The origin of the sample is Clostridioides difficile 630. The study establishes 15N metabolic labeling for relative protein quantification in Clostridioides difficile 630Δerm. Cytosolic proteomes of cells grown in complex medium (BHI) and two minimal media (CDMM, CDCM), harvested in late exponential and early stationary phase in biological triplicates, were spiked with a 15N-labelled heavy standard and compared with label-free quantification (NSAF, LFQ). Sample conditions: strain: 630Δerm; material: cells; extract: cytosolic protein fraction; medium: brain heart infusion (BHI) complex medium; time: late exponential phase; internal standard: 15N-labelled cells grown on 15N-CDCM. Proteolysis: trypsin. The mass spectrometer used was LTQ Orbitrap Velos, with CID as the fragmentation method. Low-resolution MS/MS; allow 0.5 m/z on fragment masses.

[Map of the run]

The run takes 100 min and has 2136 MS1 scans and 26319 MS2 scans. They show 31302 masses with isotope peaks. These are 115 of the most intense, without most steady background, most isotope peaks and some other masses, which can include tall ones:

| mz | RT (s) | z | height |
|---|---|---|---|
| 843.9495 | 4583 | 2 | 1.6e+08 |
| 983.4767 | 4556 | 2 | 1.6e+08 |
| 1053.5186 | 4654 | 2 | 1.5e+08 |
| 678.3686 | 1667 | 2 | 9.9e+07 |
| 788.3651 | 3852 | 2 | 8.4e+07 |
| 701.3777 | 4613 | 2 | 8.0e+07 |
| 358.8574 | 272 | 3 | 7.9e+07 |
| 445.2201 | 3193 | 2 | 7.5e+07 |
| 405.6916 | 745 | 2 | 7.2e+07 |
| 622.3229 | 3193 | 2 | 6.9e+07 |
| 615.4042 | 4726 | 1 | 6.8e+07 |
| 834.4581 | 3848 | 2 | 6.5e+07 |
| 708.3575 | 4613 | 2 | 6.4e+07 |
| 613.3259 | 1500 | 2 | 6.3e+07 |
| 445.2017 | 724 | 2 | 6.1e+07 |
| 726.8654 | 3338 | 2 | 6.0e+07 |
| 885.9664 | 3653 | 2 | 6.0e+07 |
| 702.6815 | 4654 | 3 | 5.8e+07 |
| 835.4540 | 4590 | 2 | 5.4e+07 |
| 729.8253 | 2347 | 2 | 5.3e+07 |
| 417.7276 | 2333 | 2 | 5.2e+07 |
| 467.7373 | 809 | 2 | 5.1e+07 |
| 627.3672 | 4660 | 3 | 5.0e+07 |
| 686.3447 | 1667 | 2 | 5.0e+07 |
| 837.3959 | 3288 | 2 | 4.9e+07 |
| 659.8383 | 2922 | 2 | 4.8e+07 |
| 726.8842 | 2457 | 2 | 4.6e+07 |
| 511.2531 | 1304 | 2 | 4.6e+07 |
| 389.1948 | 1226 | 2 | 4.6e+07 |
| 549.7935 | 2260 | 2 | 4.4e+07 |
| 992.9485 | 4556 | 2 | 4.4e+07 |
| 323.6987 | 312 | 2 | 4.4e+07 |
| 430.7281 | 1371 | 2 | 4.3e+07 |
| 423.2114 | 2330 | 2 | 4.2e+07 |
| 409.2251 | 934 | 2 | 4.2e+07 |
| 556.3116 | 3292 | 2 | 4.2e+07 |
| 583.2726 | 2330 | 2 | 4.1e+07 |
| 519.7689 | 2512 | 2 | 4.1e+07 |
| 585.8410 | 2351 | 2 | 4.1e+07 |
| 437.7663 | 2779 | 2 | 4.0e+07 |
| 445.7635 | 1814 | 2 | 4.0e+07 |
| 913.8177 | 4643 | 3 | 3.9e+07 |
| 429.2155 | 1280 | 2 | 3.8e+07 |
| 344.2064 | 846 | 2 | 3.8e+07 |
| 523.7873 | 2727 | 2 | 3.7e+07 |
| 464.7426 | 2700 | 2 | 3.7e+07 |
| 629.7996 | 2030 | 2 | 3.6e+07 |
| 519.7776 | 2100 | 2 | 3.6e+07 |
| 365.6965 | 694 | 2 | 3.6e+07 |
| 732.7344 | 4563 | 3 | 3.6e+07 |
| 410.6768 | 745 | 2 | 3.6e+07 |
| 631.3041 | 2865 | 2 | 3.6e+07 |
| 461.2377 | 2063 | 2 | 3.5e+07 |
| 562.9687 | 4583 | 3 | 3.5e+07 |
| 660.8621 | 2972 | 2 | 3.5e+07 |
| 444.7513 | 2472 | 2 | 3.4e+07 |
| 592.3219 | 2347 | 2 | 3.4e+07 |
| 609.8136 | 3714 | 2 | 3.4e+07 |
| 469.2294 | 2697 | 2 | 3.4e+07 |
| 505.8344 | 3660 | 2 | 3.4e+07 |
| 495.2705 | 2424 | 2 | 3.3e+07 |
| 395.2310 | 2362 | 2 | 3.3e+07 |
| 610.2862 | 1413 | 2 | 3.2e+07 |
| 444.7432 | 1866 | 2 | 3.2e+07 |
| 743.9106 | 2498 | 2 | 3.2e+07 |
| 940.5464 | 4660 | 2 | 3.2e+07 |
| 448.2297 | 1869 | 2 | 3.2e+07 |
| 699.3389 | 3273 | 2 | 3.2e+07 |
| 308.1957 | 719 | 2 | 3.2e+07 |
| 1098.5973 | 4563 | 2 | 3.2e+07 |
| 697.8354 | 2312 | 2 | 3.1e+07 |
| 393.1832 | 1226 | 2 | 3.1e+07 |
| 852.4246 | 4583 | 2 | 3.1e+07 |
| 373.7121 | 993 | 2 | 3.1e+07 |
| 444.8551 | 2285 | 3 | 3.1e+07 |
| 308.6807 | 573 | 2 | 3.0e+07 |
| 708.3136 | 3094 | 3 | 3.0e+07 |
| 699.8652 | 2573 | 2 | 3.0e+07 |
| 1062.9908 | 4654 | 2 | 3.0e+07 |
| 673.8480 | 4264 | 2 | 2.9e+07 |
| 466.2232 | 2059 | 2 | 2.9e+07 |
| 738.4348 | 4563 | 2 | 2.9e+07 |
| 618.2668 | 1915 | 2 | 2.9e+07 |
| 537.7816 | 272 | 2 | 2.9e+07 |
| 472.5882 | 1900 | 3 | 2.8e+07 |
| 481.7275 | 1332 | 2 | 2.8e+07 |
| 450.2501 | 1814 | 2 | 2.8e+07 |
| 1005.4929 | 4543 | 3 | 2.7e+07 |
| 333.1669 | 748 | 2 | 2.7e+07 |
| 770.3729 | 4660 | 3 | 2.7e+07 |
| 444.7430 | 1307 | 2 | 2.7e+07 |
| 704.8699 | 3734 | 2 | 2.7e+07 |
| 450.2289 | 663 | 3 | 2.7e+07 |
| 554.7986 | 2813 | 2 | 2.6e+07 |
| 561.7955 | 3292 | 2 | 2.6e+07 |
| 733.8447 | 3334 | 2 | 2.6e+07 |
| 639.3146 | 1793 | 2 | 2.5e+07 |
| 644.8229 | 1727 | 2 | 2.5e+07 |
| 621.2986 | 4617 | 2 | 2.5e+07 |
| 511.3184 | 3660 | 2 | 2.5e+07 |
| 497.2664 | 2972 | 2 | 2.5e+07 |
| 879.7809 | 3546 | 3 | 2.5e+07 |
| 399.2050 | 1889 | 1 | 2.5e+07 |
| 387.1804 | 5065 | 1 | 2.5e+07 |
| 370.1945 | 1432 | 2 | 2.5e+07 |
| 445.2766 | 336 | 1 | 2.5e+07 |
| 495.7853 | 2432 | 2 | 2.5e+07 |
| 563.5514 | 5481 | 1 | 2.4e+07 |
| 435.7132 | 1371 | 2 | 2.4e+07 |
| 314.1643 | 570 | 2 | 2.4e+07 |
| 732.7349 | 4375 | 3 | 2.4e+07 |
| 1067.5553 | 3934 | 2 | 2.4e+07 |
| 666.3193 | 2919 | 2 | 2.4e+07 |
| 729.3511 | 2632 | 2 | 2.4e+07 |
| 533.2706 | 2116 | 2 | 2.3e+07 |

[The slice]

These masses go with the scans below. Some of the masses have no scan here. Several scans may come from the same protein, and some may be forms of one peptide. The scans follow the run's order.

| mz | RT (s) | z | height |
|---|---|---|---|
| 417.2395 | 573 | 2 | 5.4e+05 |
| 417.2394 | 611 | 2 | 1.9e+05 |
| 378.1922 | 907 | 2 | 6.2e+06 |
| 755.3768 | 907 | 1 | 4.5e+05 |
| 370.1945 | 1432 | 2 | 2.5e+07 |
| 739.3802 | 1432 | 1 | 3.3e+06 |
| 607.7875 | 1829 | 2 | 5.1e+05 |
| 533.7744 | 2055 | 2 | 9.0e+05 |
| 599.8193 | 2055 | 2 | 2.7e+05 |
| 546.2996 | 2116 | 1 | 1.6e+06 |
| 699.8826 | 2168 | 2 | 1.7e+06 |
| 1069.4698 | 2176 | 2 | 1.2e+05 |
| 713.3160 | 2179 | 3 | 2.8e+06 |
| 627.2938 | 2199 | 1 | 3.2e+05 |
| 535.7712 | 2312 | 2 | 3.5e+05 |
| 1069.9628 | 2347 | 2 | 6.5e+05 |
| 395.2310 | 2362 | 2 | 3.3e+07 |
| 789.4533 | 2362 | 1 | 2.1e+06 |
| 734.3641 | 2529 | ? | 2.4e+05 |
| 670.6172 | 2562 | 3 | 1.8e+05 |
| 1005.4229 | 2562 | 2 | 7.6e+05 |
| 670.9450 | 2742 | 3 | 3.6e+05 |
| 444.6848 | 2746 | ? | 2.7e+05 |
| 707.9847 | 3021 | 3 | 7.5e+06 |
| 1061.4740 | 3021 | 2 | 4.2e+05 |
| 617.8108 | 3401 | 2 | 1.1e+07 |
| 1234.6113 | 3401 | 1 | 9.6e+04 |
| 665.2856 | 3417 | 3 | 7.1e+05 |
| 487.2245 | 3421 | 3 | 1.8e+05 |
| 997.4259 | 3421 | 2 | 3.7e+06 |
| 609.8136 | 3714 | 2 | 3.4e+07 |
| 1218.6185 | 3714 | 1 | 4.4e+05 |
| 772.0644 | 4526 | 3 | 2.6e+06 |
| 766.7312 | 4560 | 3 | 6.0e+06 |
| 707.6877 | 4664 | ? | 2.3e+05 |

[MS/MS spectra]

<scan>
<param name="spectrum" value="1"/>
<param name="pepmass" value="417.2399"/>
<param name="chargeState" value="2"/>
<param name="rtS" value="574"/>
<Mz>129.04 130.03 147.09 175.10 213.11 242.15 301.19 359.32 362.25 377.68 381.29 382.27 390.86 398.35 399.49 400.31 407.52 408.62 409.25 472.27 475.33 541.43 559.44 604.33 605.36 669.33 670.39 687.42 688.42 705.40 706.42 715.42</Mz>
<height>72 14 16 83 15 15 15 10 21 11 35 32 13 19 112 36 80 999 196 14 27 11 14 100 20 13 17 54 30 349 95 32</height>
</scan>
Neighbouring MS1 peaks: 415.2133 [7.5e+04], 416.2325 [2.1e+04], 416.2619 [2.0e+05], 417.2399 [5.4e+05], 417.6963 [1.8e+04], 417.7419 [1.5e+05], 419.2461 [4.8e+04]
Possible identities:
- KTELSQK	firm
Fragment matches:
  129.04 y1-H2O
  362.25 y3
  408.62 prec-H2O^2
  472.27 b4
  475.33 y4
  604.33 y5
  605.36 y5 M+1
  705.40 y6
  706.42 y6 M+1

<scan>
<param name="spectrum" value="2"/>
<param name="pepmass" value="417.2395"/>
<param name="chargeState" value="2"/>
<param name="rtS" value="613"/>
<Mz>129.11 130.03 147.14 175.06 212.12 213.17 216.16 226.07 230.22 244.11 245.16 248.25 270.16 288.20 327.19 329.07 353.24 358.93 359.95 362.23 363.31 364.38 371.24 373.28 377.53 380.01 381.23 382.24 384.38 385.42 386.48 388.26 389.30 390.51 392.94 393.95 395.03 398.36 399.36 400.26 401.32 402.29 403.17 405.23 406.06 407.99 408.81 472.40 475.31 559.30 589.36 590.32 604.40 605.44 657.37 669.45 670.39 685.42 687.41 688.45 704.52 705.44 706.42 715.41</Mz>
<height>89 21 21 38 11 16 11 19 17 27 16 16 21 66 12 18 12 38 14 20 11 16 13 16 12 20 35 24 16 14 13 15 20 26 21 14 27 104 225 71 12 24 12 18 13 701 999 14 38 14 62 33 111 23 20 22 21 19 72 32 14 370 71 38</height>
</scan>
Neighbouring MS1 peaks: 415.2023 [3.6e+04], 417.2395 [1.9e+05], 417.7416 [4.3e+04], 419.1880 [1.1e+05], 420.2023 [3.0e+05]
The same precursor as scan 1. The peaks in common include that scan's y4, y5 and y6.
Possible identities:
- KTELSQK	firm
Fragment matches:
  129.11 y1-H2O
  147.14 y1
  407.99 prec-H2O^2
  475.31 y4
  604.40 y5
  605.44 y5 M+1
  669.45 b6-H2O
  705.44 y6
  706.42 y6 M+1

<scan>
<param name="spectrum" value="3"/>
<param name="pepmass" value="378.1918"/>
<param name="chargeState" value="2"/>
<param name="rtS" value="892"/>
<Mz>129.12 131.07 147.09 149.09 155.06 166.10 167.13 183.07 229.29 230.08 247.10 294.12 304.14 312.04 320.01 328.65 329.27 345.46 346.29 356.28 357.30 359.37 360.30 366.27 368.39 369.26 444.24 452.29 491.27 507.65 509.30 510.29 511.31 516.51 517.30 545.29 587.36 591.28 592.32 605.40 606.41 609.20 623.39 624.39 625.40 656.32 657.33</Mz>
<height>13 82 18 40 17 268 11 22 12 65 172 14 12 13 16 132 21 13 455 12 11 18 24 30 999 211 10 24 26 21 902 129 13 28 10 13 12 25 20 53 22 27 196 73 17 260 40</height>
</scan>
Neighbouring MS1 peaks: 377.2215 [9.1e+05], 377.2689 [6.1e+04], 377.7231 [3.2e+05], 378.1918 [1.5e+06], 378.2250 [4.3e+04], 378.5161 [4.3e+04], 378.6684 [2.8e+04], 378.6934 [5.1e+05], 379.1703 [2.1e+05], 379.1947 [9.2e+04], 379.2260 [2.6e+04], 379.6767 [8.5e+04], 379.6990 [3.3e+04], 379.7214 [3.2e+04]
Possible identities:
- VM(+15.99)GGTFK	firm
Fragment matches:
  230.08 b2-NH3
  247.10 b2
  328.65 y6^2
  452.29 y4
  491.27 y5-H2O
  509.30 y5
  510.29 y5 M+1
  591.28 b6-H2O
  609.20 b6
  656.32 y6
  657.33 y6 M+1

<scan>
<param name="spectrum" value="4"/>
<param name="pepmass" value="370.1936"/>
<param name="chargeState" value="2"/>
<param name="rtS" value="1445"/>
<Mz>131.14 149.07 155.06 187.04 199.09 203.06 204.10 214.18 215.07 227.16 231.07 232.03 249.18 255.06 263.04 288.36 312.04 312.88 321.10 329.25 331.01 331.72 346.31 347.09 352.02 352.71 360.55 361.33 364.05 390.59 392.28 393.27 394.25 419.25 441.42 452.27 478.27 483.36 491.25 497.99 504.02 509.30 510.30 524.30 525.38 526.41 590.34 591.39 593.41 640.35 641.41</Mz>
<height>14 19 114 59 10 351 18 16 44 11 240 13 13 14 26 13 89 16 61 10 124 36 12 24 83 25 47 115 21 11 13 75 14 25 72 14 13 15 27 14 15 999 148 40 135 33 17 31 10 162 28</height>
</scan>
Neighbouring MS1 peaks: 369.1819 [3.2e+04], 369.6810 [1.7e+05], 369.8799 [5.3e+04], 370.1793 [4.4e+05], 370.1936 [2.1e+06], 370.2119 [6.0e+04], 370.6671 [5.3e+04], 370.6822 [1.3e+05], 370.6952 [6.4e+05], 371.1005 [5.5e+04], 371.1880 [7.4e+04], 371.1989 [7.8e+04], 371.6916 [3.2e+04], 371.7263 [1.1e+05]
Against scan 3, this peptide measures about 16.00 Da lighter. Shared peaks include that scan's y5. Shifted by that mass: scan 3's b2 to 231.07, y6 to 640.35.
Possible identities:
- VMGGTFK	good
Fragment matches:
  203.06 a2
  231.07 b2
  361.33 prec-H2O^2
  491.25 y5-H2O
  509.30 y5
  510.30 y5 M+1
  640.35 y6
  641.41 y6 M+1

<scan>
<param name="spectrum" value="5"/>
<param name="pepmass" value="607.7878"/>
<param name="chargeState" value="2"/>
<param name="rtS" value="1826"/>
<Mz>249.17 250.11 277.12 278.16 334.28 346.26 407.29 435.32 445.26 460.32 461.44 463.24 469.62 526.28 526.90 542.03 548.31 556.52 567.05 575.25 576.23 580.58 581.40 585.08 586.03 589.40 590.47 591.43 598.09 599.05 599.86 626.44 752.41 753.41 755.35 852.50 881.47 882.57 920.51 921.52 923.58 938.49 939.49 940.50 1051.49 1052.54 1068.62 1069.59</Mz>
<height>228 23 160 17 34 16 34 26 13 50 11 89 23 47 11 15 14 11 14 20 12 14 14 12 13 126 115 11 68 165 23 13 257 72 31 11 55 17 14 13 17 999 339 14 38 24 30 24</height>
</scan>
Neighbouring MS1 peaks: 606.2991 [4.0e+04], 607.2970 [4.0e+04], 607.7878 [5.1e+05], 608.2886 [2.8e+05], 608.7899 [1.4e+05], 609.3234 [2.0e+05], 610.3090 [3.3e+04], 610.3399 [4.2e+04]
Possible identities:
- YLGEYENAQK	firm
Fragment matches:
  249.17 a2
  277.12 b2
  334.28 b3
  346.26 y3
  435.32 a4
  460.32 y4
  461.44 y4 M+1
  463.24 b4
  526.28 y9^2
  589.40 y5
  599.05 prec-H2O^2
  752.41 y6
  753.41 y6 M+1
  755.35 b6
  881.47 y7
  882.57 y7 M+1
  938.49 y8
  939.49 y8 M+1
  1068.62 b9
  1069.59 b9 M+1

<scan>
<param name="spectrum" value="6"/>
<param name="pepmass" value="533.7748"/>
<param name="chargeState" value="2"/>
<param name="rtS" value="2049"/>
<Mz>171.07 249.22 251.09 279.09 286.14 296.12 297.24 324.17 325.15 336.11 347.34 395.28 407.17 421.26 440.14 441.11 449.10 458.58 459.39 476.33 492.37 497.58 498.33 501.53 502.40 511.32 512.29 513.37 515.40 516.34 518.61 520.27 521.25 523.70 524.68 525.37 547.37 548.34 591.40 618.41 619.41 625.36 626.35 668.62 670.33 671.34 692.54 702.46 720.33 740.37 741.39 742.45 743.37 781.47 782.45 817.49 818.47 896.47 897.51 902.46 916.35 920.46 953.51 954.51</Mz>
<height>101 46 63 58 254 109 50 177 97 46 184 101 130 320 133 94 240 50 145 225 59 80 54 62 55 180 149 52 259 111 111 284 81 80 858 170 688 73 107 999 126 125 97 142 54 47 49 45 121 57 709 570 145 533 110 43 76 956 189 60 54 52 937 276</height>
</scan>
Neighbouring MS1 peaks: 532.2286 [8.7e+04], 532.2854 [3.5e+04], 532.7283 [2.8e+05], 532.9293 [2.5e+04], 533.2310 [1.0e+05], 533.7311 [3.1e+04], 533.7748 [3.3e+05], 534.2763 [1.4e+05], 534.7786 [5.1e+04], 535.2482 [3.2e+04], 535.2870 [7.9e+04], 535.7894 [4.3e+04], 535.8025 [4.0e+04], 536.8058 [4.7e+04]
Possible identities:
- IGDYAAESIK	firm
Fragment matches:
  171.07 b2
  286.14 b3
  347.34 y3
  421.26 a4
  459.39 y4-NH3
  476.33 y4
  492.37 a5
  520.27 b5
  521.25 b5 M+1
  524.68 prec-H2O^2
  547.37 y5
  548.34 y5 M+1
  591.40 b6
  618.41 y6
  619.41 y6 M+1
  702.46 b7-H2O
  720.33 b7
  781.47 y7
  782.45 y7 M+1
  896.47 y8
  897.51 y8 M+1
  902.46 b9-H2O
  920.46 b9
  953.51 y9
  954.51 y9 M+1

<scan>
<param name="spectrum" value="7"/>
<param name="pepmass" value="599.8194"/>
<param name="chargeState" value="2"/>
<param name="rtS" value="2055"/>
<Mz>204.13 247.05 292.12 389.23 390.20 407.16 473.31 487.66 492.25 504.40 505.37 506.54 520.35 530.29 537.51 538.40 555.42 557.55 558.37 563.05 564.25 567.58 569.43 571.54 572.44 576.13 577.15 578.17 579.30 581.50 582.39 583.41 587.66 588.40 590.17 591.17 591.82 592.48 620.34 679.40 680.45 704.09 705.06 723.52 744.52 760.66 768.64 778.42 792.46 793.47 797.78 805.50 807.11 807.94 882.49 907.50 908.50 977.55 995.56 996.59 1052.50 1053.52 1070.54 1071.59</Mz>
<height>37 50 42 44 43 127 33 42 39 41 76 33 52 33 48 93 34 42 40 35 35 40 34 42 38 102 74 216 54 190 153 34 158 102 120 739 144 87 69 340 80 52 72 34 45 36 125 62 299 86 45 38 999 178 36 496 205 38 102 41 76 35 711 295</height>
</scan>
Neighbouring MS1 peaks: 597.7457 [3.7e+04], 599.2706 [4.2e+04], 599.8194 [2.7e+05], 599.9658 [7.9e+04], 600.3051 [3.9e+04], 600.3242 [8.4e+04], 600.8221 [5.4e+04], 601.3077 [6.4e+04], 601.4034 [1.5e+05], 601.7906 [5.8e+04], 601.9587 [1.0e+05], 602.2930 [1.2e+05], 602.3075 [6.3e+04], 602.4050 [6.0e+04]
Possible identities:
- KYDISSSTLGK	firm
Fragment matches:
  204.13 y2
  292.12 b2
  389.23 b3-H2O
  407.16 b3
  492.25 a4
  505.37 y5
  506.54 y5 M+1
  520.35 b4
  591.17 prec-H2O^2
  592.48 y6
  679.40 y7
  680.45 y7 M+1
  792.46 y8
  793.47 y8 M+1
  882.49 b8
  907.50 y9
  908.50 y9 M+1
  977.55 b9-H2O
  995.56 b9
  996.59 b9 M+1
  1070.54 y10
  1071.59 y10 M+1

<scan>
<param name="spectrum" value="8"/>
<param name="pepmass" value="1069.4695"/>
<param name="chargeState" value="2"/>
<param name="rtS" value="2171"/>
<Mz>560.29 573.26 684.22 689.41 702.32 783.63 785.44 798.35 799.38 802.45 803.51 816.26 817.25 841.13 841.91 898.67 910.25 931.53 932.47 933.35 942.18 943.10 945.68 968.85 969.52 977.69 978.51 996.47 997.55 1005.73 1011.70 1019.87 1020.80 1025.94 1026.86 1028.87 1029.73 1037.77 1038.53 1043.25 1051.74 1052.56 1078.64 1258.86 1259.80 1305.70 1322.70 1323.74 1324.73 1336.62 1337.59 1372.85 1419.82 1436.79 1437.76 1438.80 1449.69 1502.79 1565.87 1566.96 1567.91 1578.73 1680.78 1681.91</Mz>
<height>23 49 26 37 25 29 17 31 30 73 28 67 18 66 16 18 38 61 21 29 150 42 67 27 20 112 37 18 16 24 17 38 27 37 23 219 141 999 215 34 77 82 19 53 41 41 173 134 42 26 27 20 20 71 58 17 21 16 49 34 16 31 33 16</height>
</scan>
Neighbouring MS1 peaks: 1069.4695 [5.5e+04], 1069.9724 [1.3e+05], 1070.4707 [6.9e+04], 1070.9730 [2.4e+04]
Possible identities:
- SPASDDENPM(+15.99)FELENGNKK	firm
Fragment matches:
  560.29 y5
  573.26 b6
  684.22 b7-H2O
  689.41 y6
  702.32 b7
  785.44 y7-NH3
  798.35 b8-H2O
  802.45 y7
  803.51 y7 M+1
  816.26 b8
  817.25 b8 M+1
  931.53 y8
  932.47 y8 M+1
  942.18 y16^2
  977.69 y17^2
  1078.64 y9
  1305.70 y11-NH3
  1322.70 y11
  1323.74 y11 M+1
  1336.62 b12
  1436.79 y12
  1437.76 y12 M+1
  1449.69 b13
  1565.87 y13
  1566.96 y13 M+1
  1578.73 b14
  1680.78 y14
  1681.91 y14 M+1

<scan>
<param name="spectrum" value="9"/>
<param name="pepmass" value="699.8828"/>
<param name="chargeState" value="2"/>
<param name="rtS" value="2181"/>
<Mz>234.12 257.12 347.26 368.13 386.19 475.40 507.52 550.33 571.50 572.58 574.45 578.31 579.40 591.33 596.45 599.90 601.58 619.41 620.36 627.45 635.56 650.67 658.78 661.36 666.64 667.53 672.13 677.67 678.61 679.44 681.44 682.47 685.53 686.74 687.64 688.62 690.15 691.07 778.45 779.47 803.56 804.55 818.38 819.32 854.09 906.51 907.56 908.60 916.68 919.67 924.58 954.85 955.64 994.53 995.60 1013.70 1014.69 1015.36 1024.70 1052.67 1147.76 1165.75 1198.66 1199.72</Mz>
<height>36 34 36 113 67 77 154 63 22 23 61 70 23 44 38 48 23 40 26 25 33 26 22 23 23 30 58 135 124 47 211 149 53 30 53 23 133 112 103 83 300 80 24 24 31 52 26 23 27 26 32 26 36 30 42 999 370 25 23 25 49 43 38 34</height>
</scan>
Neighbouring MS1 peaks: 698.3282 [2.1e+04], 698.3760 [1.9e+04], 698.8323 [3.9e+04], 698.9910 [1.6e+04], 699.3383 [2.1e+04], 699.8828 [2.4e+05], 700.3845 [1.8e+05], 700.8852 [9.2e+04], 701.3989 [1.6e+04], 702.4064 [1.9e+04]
Possible identities:
- EAGQPITQVQISK	firm
Fragment matches:
  234.12 y2
  347.26 y3
  368.13 b4-H2O
  386.19 b4
  475.40 y4
  507.52 y9^2
  571.50 y10^2
  574.45 y5
  578.31 b6-H2O
  596.45 b6
  599.90 y11^2
  685.53 y6-NH3
  803.56 y7
  804.55 y7 M+1
  906.51 b9-H2O
  916.68 y8
  924.58 b9
  995.60 y9-H2O
  1013.70 y9
  1014.69 y9 M+1
  1052.67 b10
  1147.76 b11-H2O
  1165.75 b11
  1198.66 y11
  1199.72 y11 M+1

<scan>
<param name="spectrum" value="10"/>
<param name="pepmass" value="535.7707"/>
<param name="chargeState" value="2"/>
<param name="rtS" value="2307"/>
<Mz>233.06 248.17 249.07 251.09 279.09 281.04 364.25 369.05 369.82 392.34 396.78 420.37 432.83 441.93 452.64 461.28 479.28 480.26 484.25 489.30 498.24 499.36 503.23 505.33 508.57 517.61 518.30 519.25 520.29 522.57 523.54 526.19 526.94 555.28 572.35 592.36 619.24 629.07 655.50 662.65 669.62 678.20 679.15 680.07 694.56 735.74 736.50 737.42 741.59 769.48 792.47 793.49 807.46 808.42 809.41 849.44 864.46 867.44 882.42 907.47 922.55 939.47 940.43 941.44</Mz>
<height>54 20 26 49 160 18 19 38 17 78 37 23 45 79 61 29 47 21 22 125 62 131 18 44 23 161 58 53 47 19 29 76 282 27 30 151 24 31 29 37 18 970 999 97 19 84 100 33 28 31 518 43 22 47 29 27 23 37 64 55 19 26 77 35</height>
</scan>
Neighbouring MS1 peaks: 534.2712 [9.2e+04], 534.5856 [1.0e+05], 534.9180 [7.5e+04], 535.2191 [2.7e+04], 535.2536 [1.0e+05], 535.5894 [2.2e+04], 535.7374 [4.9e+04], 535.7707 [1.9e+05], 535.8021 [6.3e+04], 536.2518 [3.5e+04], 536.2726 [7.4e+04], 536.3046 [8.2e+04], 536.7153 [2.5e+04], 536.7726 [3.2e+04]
Against scan 7, the neutral mass is about 128.10 Da lighter. Recurring here: scan 7's y5, y6, y7, y8 and y9. Moved by the same mass: scan 7's b3 to 279.09 (b2 here), b4 to 392.34 (b3 here), b9 to 867.44 (b8 here).
Possible identities:
- YDISSSTLGK	firm
Fragment matches:
  251.09 a2
  279.09 b2
  364.25 a3
  392.34 b3
  396.78 y8^2
  461.28 b4-H2O
  479.28 b4
  480.26 b4 M+1
  505.33 y5
  526.94 prec-H2O^2
  592.36 y6
  679.15 y7
  680.07 y7 M+1
  792.47 y8
  793.49 y8 M+1
  849.44 b8-H2O
  867.44 b8
  907.47 y9

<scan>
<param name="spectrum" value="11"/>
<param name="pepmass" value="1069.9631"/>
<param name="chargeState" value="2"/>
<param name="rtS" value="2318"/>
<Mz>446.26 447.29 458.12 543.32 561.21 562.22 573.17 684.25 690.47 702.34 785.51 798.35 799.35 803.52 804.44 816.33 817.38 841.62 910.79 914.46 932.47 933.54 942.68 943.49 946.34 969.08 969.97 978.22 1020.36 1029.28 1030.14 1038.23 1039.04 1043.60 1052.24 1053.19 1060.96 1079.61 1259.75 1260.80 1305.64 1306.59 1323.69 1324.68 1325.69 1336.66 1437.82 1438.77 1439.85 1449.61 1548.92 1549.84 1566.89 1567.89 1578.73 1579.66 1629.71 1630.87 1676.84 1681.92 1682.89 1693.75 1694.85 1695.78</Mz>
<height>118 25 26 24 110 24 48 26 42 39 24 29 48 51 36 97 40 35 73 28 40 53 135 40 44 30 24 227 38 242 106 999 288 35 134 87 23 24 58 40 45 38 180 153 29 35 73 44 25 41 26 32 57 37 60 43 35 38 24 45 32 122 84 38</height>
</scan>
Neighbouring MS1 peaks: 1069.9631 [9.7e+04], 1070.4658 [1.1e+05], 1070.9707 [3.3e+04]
Against scan 8, this peptide measures about 0.99 Da heavier. Shared peaks include that scan's b6, b7, b8, b12, b13, b14 and y16^2.
Possible identities:
- SPASDDENPM(+15.99)FELEN(+0.98)GNKK	good
Fragment matches:
  446.26 y4
  447.29 y4 M+1
  458.12 b5
  543.32 y5-H2O
  561.21 y5
  562.22 y5 M+1
  573.17 b6
  684.25 b7-H2O
  690.47 y6
  702.34 b7
  785.51 y7-H2O
  798.35 b8-H2O
  799.35 b8-NH3
  803.52 y7
  816.33 b8
  817.38 b8 M+1
  841.62 y14^2
  914.46 y8-H2O
  932.47 y8
  942.68 y16^2
  978.22 y17^2
  1079.61 y9
  1305.64 y11-H2O
  1323.69 y11
  1324.68 y11 M+1
  1336.66 b12
  1437.82 y12
  1438.77 y12 M+1
  1449.61 b13
  1548.92 y13-H2O
  1549.84 y13-NH3
  1566.89 y13
  1567.89 y13 M+1
  1578.73 b14
  1579.66 b14 M+1
  1676.84 b15-NH3
  1681.92 y14
  1682.89 y14 M+1
  1693.75 b15
  1694.85 b15 M+1

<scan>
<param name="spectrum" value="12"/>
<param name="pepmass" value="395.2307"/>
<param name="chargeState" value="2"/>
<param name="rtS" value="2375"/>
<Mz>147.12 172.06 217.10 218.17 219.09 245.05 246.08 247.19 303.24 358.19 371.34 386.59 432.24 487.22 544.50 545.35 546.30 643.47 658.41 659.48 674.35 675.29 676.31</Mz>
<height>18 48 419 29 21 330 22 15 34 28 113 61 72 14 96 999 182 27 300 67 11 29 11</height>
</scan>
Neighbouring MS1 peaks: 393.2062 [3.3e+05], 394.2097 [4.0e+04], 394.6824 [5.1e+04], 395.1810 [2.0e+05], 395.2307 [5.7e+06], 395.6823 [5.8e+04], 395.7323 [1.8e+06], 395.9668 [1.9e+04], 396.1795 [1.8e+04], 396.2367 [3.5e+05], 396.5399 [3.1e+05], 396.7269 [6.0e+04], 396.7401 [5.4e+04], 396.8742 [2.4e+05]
Possible identities:
- MLLEGVK	firm
Fragment matches:
  147.12 y1
  217.10 a2
  245.05 b2
  303.24 y3
  358.19 b3
  432.24 y4
  487.22 b4
  545.35 y5
  546.30 y5 M+1
  643.47 b6
  658.41 y6
  659.48 y6 M+1

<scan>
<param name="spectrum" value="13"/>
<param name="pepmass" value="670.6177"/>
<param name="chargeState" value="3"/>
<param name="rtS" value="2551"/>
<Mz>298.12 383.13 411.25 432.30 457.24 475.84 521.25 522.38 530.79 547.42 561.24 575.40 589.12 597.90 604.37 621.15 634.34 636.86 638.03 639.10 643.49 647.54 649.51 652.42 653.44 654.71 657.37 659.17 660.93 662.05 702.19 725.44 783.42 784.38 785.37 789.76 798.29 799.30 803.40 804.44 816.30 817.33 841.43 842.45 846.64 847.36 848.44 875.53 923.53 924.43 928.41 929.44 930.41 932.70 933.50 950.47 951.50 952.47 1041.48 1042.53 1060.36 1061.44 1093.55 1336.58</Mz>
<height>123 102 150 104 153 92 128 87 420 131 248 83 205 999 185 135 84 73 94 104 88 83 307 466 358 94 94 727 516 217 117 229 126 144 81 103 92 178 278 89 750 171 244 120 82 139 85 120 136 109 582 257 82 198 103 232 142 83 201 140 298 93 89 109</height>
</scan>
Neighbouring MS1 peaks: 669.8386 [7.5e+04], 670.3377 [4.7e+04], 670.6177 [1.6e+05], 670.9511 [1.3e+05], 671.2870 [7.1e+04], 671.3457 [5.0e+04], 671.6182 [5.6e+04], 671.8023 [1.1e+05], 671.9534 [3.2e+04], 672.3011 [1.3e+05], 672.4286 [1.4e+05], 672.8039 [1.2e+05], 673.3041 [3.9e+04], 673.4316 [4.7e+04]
Against scan 8, this peptide measures about 128.09 Da lighter. Shared peaks include that scan's b7, b8 and b12. Moved by the same mass: scan 8's y5 to 432.30 (y4 here), y6 to 561.24 (y5 here), y8 to 803.40 (y7 here), y9 to 950.47 (y8 here).
Possible identities:
- SPASDDENPM(+15.99)FELENGNK	good
Fragment matches:
  432.30 y4
  457.24 b9^2
  475.84 y8^2
  530.79 b10^2
  561.24 y5
  597.90 y10^2
  604.37 b11^2
  654.71 y11^2
  702.19 b7
  725.44 b13^2
  789.76 b14^2
  798.29 b8-H2O
  799.30 b8-NH3
  803.40 y7
  804.44 y7 M+1
  816.30 b8
  817.33 b8 M+1
  875.53 b16^2
  923.53 b17-H2O^2
  932.70 b17^2
  950.47 y8
  951.50 y8 M+1
  1060.36 b10
  1061.44 b10 M+1
  1336.58 b12

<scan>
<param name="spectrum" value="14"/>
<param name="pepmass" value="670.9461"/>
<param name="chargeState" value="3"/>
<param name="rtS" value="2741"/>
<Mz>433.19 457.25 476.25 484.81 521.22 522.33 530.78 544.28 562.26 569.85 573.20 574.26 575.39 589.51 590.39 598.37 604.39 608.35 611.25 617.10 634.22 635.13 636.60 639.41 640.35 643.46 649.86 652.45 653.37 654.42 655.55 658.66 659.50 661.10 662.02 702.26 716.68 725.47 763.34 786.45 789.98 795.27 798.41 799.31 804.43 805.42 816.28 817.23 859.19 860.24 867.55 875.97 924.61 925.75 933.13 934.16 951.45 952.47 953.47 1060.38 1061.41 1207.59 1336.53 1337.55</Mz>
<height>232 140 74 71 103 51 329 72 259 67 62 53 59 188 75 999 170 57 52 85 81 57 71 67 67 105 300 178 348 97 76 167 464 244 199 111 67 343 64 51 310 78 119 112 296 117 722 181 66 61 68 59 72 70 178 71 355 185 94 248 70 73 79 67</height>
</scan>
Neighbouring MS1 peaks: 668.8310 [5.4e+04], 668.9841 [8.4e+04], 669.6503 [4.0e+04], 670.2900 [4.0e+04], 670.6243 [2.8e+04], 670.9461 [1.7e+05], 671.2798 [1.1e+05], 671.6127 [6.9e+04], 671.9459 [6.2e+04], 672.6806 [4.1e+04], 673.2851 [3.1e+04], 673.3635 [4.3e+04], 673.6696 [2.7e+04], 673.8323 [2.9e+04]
Compared with scan 13, the neutral mass is about 0.99 Da heavier. Recurring here: that scan's b11^2, b12, b13^2, b14^2, b16^2, b17^2, y8^2 and y10^2.
Possible identities:
- SPASDDENPM(+15.99)FELEN(+0.98)GNK	fair
- SPASDDENPM(+15.99)FELENGN(+0.98)K	speculative
The doubt is over which residue is modified.
Fragment matches for the leading candidate:
  433.19 y4
  457.25 b9^2
  476.25 y8^2
  530.78 b10^2
  544.28 y5-H2O
  562.26 y5
  573.20 b6
  589.51 y10-H2O^2
  598.37 y10^2
  604.39 b11^2
  702.26 b7
  725.47 b13^2
  786.45 y7-H2O
  789.98 b14^2
  804.43 y7
  805.42 y7 M+1
  816.28 b8
  817.23 b8 M+1
  875.97 b16^2
  933.13 b17^2
  951.45 y8
  952.47 y8 M+1
  1060.38 b10
  1061.41 b10 M+1
  1207.59 b11
  1336.53 b12
  1337.55 b12 M+1

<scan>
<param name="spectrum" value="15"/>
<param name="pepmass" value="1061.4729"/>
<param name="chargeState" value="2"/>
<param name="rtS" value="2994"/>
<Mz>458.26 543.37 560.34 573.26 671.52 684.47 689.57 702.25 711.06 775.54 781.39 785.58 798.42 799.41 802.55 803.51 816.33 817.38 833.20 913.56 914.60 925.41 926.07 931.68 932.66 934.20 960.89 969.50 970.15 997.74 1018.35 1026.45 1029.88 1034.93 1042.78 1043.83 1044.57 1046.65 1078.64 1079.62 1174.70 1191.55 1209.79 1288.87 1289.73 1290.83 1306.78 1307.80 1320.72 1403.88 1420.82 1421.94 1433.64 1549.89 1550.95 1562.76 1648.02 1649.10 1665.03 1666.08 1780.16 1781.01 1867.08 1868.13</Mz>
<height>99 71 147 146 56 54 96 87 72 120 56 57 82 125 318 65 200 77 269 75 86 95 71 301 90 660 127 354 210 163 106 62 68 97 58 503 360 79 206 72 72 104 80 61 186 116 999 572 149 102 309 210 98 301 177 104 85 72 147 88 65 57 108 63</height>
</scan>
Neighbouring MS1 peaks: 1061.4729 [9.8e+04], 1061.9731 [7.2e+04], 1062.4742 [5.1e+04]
Relative to scan 8, the neutral mass is about 15.99 Da lighter. Recurring here: scan 8's b6, b7, b8, y5, y6, y7, y8 and y9. Moved by the same mass: scan 8's b12 to 1320.72, b13 to 1433.64, b14 to 1562.76, y11 to 1306.78, y12 to 1420.82.
Possible identities:
- SPASDDENPMFELENGNKK	firm
Fragment matches:
  458.26 b5
  543.37 y5-NH3
  560.34 y5
  573.26 b6
  671.52 y6-H2O
  684.47 b7-H2O
  689.57 y6
  702.25 b7
  711.06 y12^2
  775.54 y13^2
  785.58 y7-NH3
  798.42 b8-H2O
  799.41 b8-NH3
  802.55 y7
  803.51 y7 M+1
  816.33 b8
  817.38 b8 M+1
  833.20 y14^2
  914.60 y8-NH3
  931.68 y8
  932.66 y8 M+1
  934.20 y16^2
  969.50 y17^2
  1018.35 y18^2
  1026.45 b10-H2O
  1044.57 b10
  1078.64 y9
  1079.62 y9 M+1
  1174.70 b11-NH3
  1191.55 b11
  1209.79 y10
  1288.87 y11-H2O
  1289.73 y11-NH3
  1290.83 y11-NH3 M+1
  1306.78 y11
  1307.80 y11 M+1
  1320.72 b12
  1403.88 y12-NH3
  1420.82 y12
  1421.94 y12 M+1
  1433.64 b13
  1549.89 y13
  1550.95 y13 M+1
  1562.76 b14
  1665.03 y14
  1666.08 y14 M+1
  1867.08 y16
  1868.13 y16 M+1

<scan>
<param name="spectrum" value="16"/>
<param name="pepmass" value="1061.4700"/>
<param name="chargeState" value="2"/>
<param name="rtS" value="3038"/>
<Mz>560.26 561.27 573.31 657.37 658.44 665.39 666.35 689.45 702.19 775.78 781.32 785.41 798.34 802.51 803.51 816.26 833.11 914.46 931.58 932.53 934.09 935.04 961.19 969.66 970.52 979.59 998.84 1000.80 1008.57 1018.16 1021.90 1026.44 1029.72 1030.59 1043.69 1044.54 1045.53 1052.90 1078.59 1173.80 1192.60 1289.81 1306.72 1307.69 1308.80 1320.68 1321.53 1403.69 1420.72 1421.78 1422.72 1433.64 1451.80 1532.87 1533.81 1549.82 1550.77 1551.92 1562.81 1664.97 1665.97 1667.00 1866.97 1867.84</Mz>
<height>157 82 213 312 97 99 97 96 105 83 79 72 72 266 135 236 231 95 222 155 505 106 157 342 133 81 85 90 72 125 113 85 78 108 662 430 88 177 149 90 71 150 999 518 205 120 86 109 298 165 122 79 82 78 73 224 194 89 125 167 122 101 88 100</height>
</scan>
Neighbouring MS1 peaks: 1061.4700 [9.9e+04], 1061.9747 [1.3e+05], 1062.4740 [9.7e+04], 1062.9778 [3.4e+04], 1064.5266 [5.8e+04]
Same precursor as scan 15. Recurring here: that scan's y12, y13, y14, y14^2, y16, y16^2, y17^2 and y18^2.
Possible identities:
- SPASDDENPMFELENGNKK	firm
Fragment matches:
  560.26 y5
  573.31 b6
  689.45 y6
  702.19 b7 or y12-H2O^2
  785.41 y7-NH3
  798.34 b8-H2O
  802.51 y7
  803.51 y7 M+1
  816.26 b8
  833.11 y14^2
  914.46 y8-NH3
  931.58 y8
  932.53 y8 M+1
  934.09 y16^2
  969.66 y17^2
  1018.16 y18^2
  1026.44 b10-H2O
  1078.59 y9
  1192.60 y10-NH3
  1306.72 y11
  1307.69 y11 M+1
  1320.68 b12
  1321.53 b12 M+1
  1403.69 y12-NH3
  1420.72 y12
  1421.78 y12 M+1
  1433.64 b13
  1532.87 y13-NH3
  1533.81 y13-NH3 M+1
  1549.82 y13
  1550.77 y13 M+1
  1562.81 b14
  1664.97 y14
  1665.97 y14 M+1
  1866.97 y16
  1867.84 y16 M+1

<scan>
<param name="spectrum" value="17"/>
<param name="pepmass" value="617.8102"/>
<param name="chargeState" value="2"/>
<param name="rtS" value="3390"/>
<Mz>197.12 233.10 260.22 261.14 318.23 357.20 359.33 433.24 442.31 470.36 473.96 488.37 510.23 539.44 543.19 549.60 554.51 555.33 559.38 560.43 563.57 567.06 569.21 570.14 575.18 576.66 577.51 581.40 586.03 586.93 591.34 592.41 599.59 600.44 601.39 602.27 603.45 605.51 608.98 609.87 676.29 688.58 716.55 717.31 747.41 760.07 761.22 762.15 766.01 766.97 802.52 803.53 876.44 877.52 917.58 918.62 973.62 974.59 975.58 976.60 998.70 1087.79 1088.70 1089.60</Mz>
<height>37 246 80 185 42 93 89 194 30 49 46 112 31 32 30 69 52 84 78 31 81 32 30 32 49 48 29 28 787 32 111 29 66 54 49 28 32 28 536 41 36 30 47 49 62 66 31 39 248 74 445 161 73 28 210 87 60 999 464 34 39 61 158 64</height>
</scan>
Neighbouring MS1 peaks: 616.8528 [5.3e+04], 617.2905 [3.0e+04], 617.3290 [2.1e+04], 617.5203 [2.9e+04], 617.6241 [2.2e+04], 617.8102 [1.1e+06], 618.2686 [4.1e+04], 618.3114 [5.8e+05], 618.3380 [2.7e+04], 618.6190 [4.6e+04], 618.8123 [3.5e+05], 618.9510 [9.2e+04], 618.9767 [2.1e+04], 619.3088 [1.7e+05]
Possible identities:
- M(+15.99)LGDWGAEVIK	firm
Fragment matches:
  233.10 a2
  260.22 y2
  261.14 b2
  318.23 b3
  359.33 y3
  433.24 b4
  470.36 y4-H2O
  488.37 y4
  559.38 y5
  560.43 y5 M+1
  591.34 a5
  608.98 prec-H2O^2
  676.29 b6
  747.41 b7
  802.52 y7
  803.53 y7 M+1
  876.44 b8
  877.52 b8 M+1
  917.58 y8
  918.62 y8 M+1
  974.59 y9
  1088.70 b10
  1089.60 b10 M+1

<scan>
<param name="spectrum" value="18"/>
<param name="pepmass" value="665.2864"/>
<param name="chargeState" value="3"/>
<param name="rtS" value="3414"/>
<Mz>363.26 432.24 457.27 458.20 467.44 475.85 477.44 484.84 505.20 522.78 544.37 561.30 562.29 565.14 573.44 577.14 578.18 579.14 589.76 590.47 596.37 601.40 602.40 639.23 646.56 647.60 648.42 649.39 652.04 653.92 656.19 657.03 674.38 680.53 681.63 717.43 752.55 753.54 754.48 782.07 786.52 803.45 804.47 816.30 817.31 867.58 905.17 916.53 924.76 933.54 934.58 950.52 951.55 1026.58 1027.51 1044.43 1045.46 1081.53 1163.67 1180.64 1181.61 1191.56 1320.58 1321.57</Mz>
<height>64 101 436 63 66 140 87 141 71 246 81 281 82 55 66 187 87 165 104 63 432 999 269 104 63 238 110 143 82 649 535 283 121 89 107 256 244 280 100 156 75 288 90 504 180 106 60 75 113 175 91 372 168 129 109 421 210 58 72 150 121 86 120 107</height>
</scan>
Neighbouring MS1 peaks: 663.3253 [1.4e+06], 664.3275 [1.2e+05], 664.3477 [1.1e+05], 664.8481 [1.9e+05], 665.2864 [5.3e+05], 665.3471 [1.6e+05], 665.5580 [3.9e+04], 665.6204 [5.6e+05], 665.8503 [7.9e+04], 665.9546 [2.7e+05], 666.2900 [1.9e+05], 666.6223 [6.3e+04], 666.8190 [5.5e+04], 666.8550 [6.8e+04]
Relative to scan 13, this peptide measures about 15.99 Da lighter. Shared peaks include scan 13's b8, b9^2, y4, y5, y7, y8 and y8^2. Moved by the same mass, divided by the ion's charge: that scan's b10 to 1044.43, b10^2 to 522.78, b11^2 to 596.37, b12 to 1320.58, b13^2 to 717.43.
Possible identities:
- SPASDDENPMFELENGNK	firm
Fragment matches:
  432.24 y4
  457.27 b9^2
  475.85 y8^2
  522.78 b10^2
  561.30 y5
  562.29 y5 M+1
  573.44 b6
  589.76 y10^2
  596.37 b11^2
  674.38 y6
  717.43 b13^2
  782.07 b14^2
  786.52 y7-NH3
  803.45 y7
  804.47 y7 M+1
  816.30 b8
  817.31 b8 M+1
  867.58 b16^2
  950.52 y8
  951.55 y8 M+1
  1044.43 b10
  1045.46 b10 M+1
  1081.53 y9
  1191.56 b11
  1320.58 b12
  1321.57 b12 M+1

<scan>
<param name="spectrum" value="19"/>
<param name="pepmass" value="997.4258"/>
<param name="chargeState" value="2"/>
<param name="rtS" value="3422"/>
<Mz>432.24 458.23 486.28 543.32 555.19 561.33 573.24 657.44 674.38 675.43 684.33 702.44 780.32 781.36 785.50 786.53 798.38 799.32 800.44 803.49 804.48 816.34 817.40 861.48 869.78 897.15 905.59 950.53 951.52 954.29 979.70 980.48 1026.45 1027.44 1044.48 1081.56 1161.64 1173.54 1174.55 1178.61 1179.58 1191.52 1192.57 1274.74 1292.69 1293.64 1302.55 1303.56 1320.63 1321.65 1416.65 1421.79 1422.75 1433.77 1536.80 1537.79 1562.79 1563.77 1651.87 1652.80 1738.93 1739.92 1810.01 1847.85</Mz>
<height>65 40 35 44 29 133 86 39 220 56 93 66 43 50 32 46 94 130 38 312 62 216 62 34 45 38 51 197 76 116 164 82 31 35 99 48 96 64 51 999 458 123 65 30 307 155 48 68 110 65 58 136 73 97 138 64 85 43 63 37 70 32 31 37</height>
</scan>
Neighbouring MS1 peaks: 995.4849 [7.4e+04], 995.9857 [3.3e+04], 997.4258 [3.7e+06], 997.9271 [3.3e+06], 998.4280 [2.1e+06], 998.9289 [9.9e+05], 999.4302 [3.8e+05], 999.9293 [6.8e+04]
Same neutral mass as scan 18, at another charge and at about the same time. Recurring here: that scan's b11, b12, y4, y5, y6, y7, y8 and y9.
Possible identities:
- SPASDDENPMFELENGNK	firm
Fragment matches:
  432.24 y4
  458.23 b5
  543.32 y5-H2O
  555.19 b6-H2O
  561.33 y5
  573.24 b6
  657.44 y6-NH3
  674.38 y6
  675.43 y6 M+1
  684.33 b7-H2O
  702.44 b7
  785.50 y7-H2O
  786.53 y7-NH3
  798.38 b8-H2O
  799.32 b8-NH3
  800.44 b8-NH3 M+1
  803.49 y7
  804.48 y7 M+1
  816.34 b8
  817.40 b8 M+1
  905.59 y16^2
  950.53 y8
  951.52 y8 M+1
  954.29 y17^2
  1026.45 b10-H2O
  1027.44 b10-NH3
  1044.48 b10
  1081.56 y9
  1161.64 y10-NH3
  1173.54 b11-H2O
  1178.61 y10
  1179.58 y10 M+1
  1191.52 b11
  1192.57 b11 M+1
  1274.74 y11-H2O
  1292.69 y11
  1293.64 y11 M+1
  1302.55 b12-H2O
  1303.56 b12-NH3
  1320.63 b12
  1321.65 b12 M+1
  1416.65 b13-NH3
  1421.79 y12
  1422.75 y12 M+1
  1433.77 b13
  1536.80 y13
  1537.79 y13 M+1
  1562.79 b14
  1563.77 b14 M+1
  1651.87 y14
  1652.80 y14 M+1
  1738.93 y15
  1739.92 y15 M+1
  1847.85 b17

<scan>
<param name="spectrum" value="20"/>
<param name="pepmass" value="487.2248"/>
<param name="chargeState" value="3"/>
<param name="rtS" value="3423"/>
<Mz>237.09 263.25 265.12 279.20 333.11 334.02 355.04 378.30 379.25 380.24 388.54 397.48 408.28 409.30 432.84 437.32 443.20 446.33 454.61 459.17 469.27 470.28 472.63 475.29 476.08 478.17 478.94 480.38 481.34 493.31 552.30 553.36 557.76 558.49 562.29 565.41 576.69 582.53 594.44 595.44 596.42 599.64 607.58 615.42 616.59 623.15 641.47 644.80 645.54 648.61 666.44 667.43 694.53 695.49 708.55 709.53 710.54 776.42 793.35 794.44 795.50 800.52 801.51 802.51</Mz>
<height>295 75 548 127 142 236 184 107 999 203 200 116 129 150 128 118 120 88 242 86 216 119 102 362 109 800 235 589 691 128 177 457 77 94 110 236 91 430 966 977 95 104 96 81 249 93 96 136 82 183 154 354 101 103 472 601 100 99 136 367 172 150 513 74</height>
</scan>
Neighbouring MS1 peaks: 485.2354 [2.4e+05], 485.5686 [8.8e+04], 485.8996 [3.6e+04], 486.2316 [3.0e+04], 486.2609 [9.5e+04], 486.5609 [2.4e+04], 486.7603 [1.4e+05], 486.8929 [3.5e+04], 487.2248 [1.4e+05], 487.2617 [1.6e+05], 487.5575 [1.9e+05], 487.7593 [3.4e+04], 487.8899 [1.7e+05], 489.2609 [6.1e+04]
Possible identities: unknown

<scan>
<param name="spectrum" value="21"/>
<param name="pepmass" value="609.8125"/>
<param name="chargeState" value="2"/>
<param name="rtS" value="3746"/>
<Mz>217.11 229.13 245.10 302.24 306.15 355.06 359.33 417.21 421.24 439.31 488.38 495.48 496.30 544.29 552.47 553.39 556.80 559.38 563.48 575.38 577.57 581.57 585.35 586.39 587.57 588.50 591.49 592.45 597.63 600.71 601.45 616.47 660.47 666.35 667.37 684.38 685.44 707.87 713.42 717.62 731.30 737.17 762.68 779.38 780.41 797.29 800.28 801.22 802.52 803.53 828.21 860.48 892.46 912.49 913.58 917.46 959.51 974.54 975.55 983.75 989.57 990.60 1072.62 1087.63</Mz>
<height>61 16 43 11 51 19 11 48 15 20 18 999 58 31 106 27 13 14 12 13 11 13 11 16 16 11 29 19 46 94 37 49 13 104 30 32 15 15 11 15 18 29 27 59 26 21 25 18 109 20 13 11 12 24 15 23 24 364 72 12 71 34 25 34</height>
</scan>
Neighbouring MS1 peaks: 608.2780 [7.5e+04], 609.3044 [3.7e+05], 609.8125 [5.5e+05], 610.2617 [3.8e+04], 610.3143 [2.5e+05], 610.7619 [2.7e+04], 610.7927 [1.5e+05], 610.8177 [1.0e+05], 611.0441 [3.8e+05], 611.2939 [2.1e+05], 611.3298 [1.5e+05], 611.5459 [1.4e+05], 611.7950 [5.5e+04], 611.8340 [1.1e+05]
Compared with scan 17, this peptide measures about 16.00 Da lighter. Recurring here: scan 17's y7, y8 and y9. Moved by the same mass: that scan's b2 to 245.10, b4 to 417.21, b10 to 1072.62.
Possible identities:
- MLGDWGAEVIK	firm
Fragment matches:
  217.11 a2
  245.10 b2
  417.21 b4
  544.29 y10^2
  600.71 prec-H2O^2
  616.47 y6
  802.52 y7
  803.53 y7 M+1
  917.46 y8
  959.51 b9
  974.54 y9
  975.55 y9 M+1
  1072.62 b10
  1087.63 y10

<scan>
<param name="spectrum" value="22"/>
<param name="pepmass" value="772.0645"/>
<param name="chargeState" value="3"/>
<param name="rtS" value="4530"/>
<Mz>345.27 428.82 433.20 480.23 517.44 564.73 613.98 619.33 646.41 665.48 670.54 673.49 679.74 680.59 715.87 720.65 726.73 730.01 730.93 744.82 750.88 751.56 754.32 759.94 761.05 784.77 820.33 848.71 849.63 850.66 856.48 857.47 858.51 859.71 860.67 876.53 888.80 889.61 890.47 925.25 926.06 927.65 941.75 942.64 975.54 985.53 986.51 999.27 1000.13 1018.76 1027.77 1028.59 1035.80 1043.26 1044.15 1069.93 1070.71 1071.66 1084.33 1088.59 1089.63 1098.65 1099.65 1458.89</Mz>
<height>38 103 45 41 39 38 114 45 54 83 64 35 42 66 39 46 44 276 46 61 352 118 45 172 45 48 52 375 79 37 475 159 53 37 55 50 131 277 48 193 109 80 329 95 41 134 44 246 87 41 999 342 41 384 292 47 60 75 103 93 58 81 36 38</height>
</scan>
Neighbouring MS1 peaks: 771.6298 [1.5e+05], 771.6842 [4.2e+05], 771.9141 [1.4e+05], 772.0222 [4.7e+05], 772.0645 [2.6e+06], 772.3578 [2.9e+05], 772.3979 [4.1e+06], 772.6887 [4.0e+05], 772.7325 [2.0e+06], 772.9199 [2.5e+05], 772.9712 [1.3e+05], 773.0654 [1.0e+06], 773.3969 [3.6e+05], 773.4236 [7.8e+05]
Compared with scan 17, this peptide measures about 1079.57 Da heavier. Recurring here: scan 17's b4, b8 and b10.
Possible identities:
- M(+15.99)LGDWGAEVIKIEPIEGDGIR	firm
Fragment matches:
  345.27 y3
  428.82 y8^2
  433.20 b4
  517.44 y5
  613.98 y11^2
  619.33 b5
  646.41 y6
  665.48 b12^2
  670.54 y12^2
  730.01 b13^2
  784.77 y14^2
  820.33 y15^2
  848.71 y16^2
  856.48 y8
  857.47 y8 M+1
  876.53 b8
  941.75 y17^2
  975.54 b9
  985.53 y9
  986.51 y9 M+1
  999.27 y18^2
  1027.77 y19^2
  1084.33 y20^2
  1088.59 b10
  1089.63 b10 M+1
  1098.65 y10
  1099.65 y10 M+1
  1458.89 b13

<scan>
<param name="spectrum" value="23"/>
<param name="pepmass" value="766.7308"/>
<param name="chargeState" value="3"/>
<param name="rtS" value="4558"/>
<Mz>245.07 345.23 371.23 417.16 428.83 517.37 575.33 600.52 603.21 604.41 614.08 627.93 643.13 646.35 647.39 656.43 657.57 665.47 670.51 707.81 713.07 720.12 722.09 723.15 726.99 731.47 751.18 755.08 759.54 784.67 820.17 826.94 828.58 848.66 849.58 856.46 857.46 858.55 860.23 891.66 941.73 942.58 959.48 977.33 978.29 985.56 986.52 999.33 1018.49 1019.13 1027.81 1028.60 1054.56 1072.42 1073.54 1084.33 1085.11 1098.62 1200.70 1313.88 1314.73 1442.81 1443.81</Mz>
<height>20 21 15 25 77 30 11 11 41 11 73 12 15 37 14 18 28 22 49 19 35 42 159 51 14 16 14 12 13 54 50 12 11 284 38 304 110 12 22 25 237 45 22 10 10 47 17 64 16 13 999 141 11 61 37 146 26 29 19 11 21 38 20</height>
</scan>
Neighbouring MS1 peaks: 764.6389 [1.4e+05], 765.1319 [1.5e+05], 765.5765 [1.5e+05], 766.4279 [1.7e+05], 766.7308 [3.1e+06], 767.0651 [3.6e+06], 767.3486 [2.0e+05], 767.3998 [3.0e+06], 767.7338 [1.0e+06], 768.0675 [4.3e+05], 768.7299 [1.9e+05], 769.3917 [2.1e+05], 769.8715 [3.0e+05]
Compared with scan 22, the neutral mass is about 16.00 Da lighter. The peaks in common include that scan's y12^2, y14^2, y15^2, y16^2, y17^2, y18^2, y19^2 and y20^2. Shifted by that mass: scan 22's b4 to 417.16, b5 to 603.21, b8 to 860.23, b9 to 959.48, b10 to 1072.42.
Possible identities:
- MLGDWGAEVIKIEPIEGDGIR	firm
Fragment matches:
  245.07 b2
  345.23 y3
  417.16 b4
  428.83 y8^2
  517.37 y5
  603.21 b5
  614.08 y11^2
  646.35 y6
  647.39 y6 M+1
  657.57 b12^2
  670.51 y12^2
  720.12 y13^2
  722.09 b13^2
  784.67 y14^2
  820.17 y15^2
  848.66 y16^2
  856.46 y8
  857.46 y8 M+1
  860.23 b8
  891.66 b16^2
  941.73 y17^2
  959.48 b9
  985.56 y9
  986.52 y9 M+1
  999.33 y18^2
  1027.81 y19^2
  1072.42 b10
  1073.54 b10 M+1
  1084.33 y20^2
  1098.62 y10
  1442.81 b13
  1443.81 b13 M+1

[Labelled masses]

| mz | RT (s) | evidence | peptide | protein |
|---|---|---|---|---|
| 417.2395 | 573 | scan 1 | KTELSQK | Uncharacterized protein (Q180D4) |
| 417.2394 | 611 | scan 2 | KTELSQK | Uncharacterized protein (Q180D4) |
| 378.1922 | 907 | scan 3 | VM(+15.99)GGTFK | hadA |
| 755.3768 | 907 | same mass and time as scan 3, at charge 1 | VM(+15.99)GGTFK | hadA |
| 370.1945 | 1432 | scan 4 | VMGGTFK | hadA |
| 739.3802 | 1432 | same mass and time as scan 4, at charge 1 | VMGGTFK | hadA |
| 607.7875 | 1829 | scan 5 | YLGEYENAQK | icd |
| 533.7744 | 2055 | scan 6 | IGDYAAESIK | icd |
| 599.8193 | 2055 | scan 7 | KYDISSSTLGK | Uncharacterized protein (Q180D4) |
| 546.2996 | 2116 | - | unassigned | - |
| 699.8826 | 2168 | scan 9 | EAGQPITQVQISK | Uncharacterized protein (Q180D4) |
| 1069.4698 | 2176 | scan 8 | SPASDDENPM(+15.99)FELENGNKK | hadA |
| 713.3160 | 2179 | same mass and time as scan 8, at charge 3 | SPASDDENPM(+15.99)FELENGNKK | hadA |
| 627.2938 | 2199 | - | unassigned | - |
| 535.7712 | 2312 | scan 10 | YDISSSTLGK | Uncharacterized protein (Q180D4) |
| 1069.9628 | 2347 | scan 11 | SPASDDENPM(+15.99)FELEN(+0.98)GNKK | hadA |
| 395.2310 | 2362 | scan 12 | MLLEGVK | hadA |
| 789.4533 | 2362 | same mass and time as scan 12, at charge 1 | MLLEGVK | hadA |
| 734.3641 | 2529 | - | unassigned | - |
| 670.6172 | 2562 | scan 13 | SPASDDENPM(+15.99)FELENGNK | hadA |
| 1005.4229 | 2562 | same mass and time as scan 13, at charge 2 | SPASDDENPM(+15.99)FELENGNK | hadA |
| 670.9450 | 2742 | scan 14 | SPASDDENPM(+15.99)FELEN(+0.98)GNK (site uncertain) | hadA |
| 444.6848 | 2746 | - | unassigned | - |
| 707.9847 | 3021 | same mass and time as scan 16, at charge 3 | SPASDDENPMFELENGNKK | hadA |
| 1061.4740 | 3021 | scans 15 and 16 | SPASDDENPMFELENGNKK | hadA |
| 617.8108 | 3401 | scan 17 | M(+15.99)LGDWGAEVIK | hadA |
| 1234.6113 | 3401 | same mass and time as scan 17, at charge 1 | M(+15.99)LGDWGAEVIK | hadA |
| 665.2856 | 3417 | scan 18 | SPASDDENPMFELENGNK | hadA |
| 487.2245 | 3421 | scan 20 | unassigned | - |
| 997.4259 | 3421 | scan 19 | SPASDDENPMFELENGNK | hadA |
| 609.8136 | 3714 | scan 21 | MLGDWGAEVIK | hadA |
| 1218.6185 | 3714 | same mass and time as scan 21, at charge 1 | MLGDWGAEVIK | hadA |
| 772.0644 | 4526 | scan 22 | M(+15.99)LGDWGAEVIKIEPIEGDGIR | hadA |
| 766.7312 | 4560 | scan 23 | MLGDWGAEVIKIEPIEGDGIR | hadA |
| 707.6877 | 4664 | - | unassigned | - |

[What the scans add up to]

- Scans 1, 2, 7, 9 and 10: 4 peptides of Uncharacterized protein (CD630_32900, Q180D4). These scans cover residues 37-43 and 318-341 of its 349 residues.
- Scans 3, 4, 8, 11, 12, 13, 14, 15, 16, 17, 18, 19, 21, 22 and 23: 6 peptides of (R)-2-hydroxy-4-methylpentanoate CoA-transferase (hadA, Q5U921). These scans cover residues 1-7 and 23-69 of its 399 residues.
- Scans 5 and 6: 2 peptides of Isocitrate dehydrogenase NAD-dependent (icd, Q18A33). These scans cover residues 130-139 and 285-294 of its 331 residues.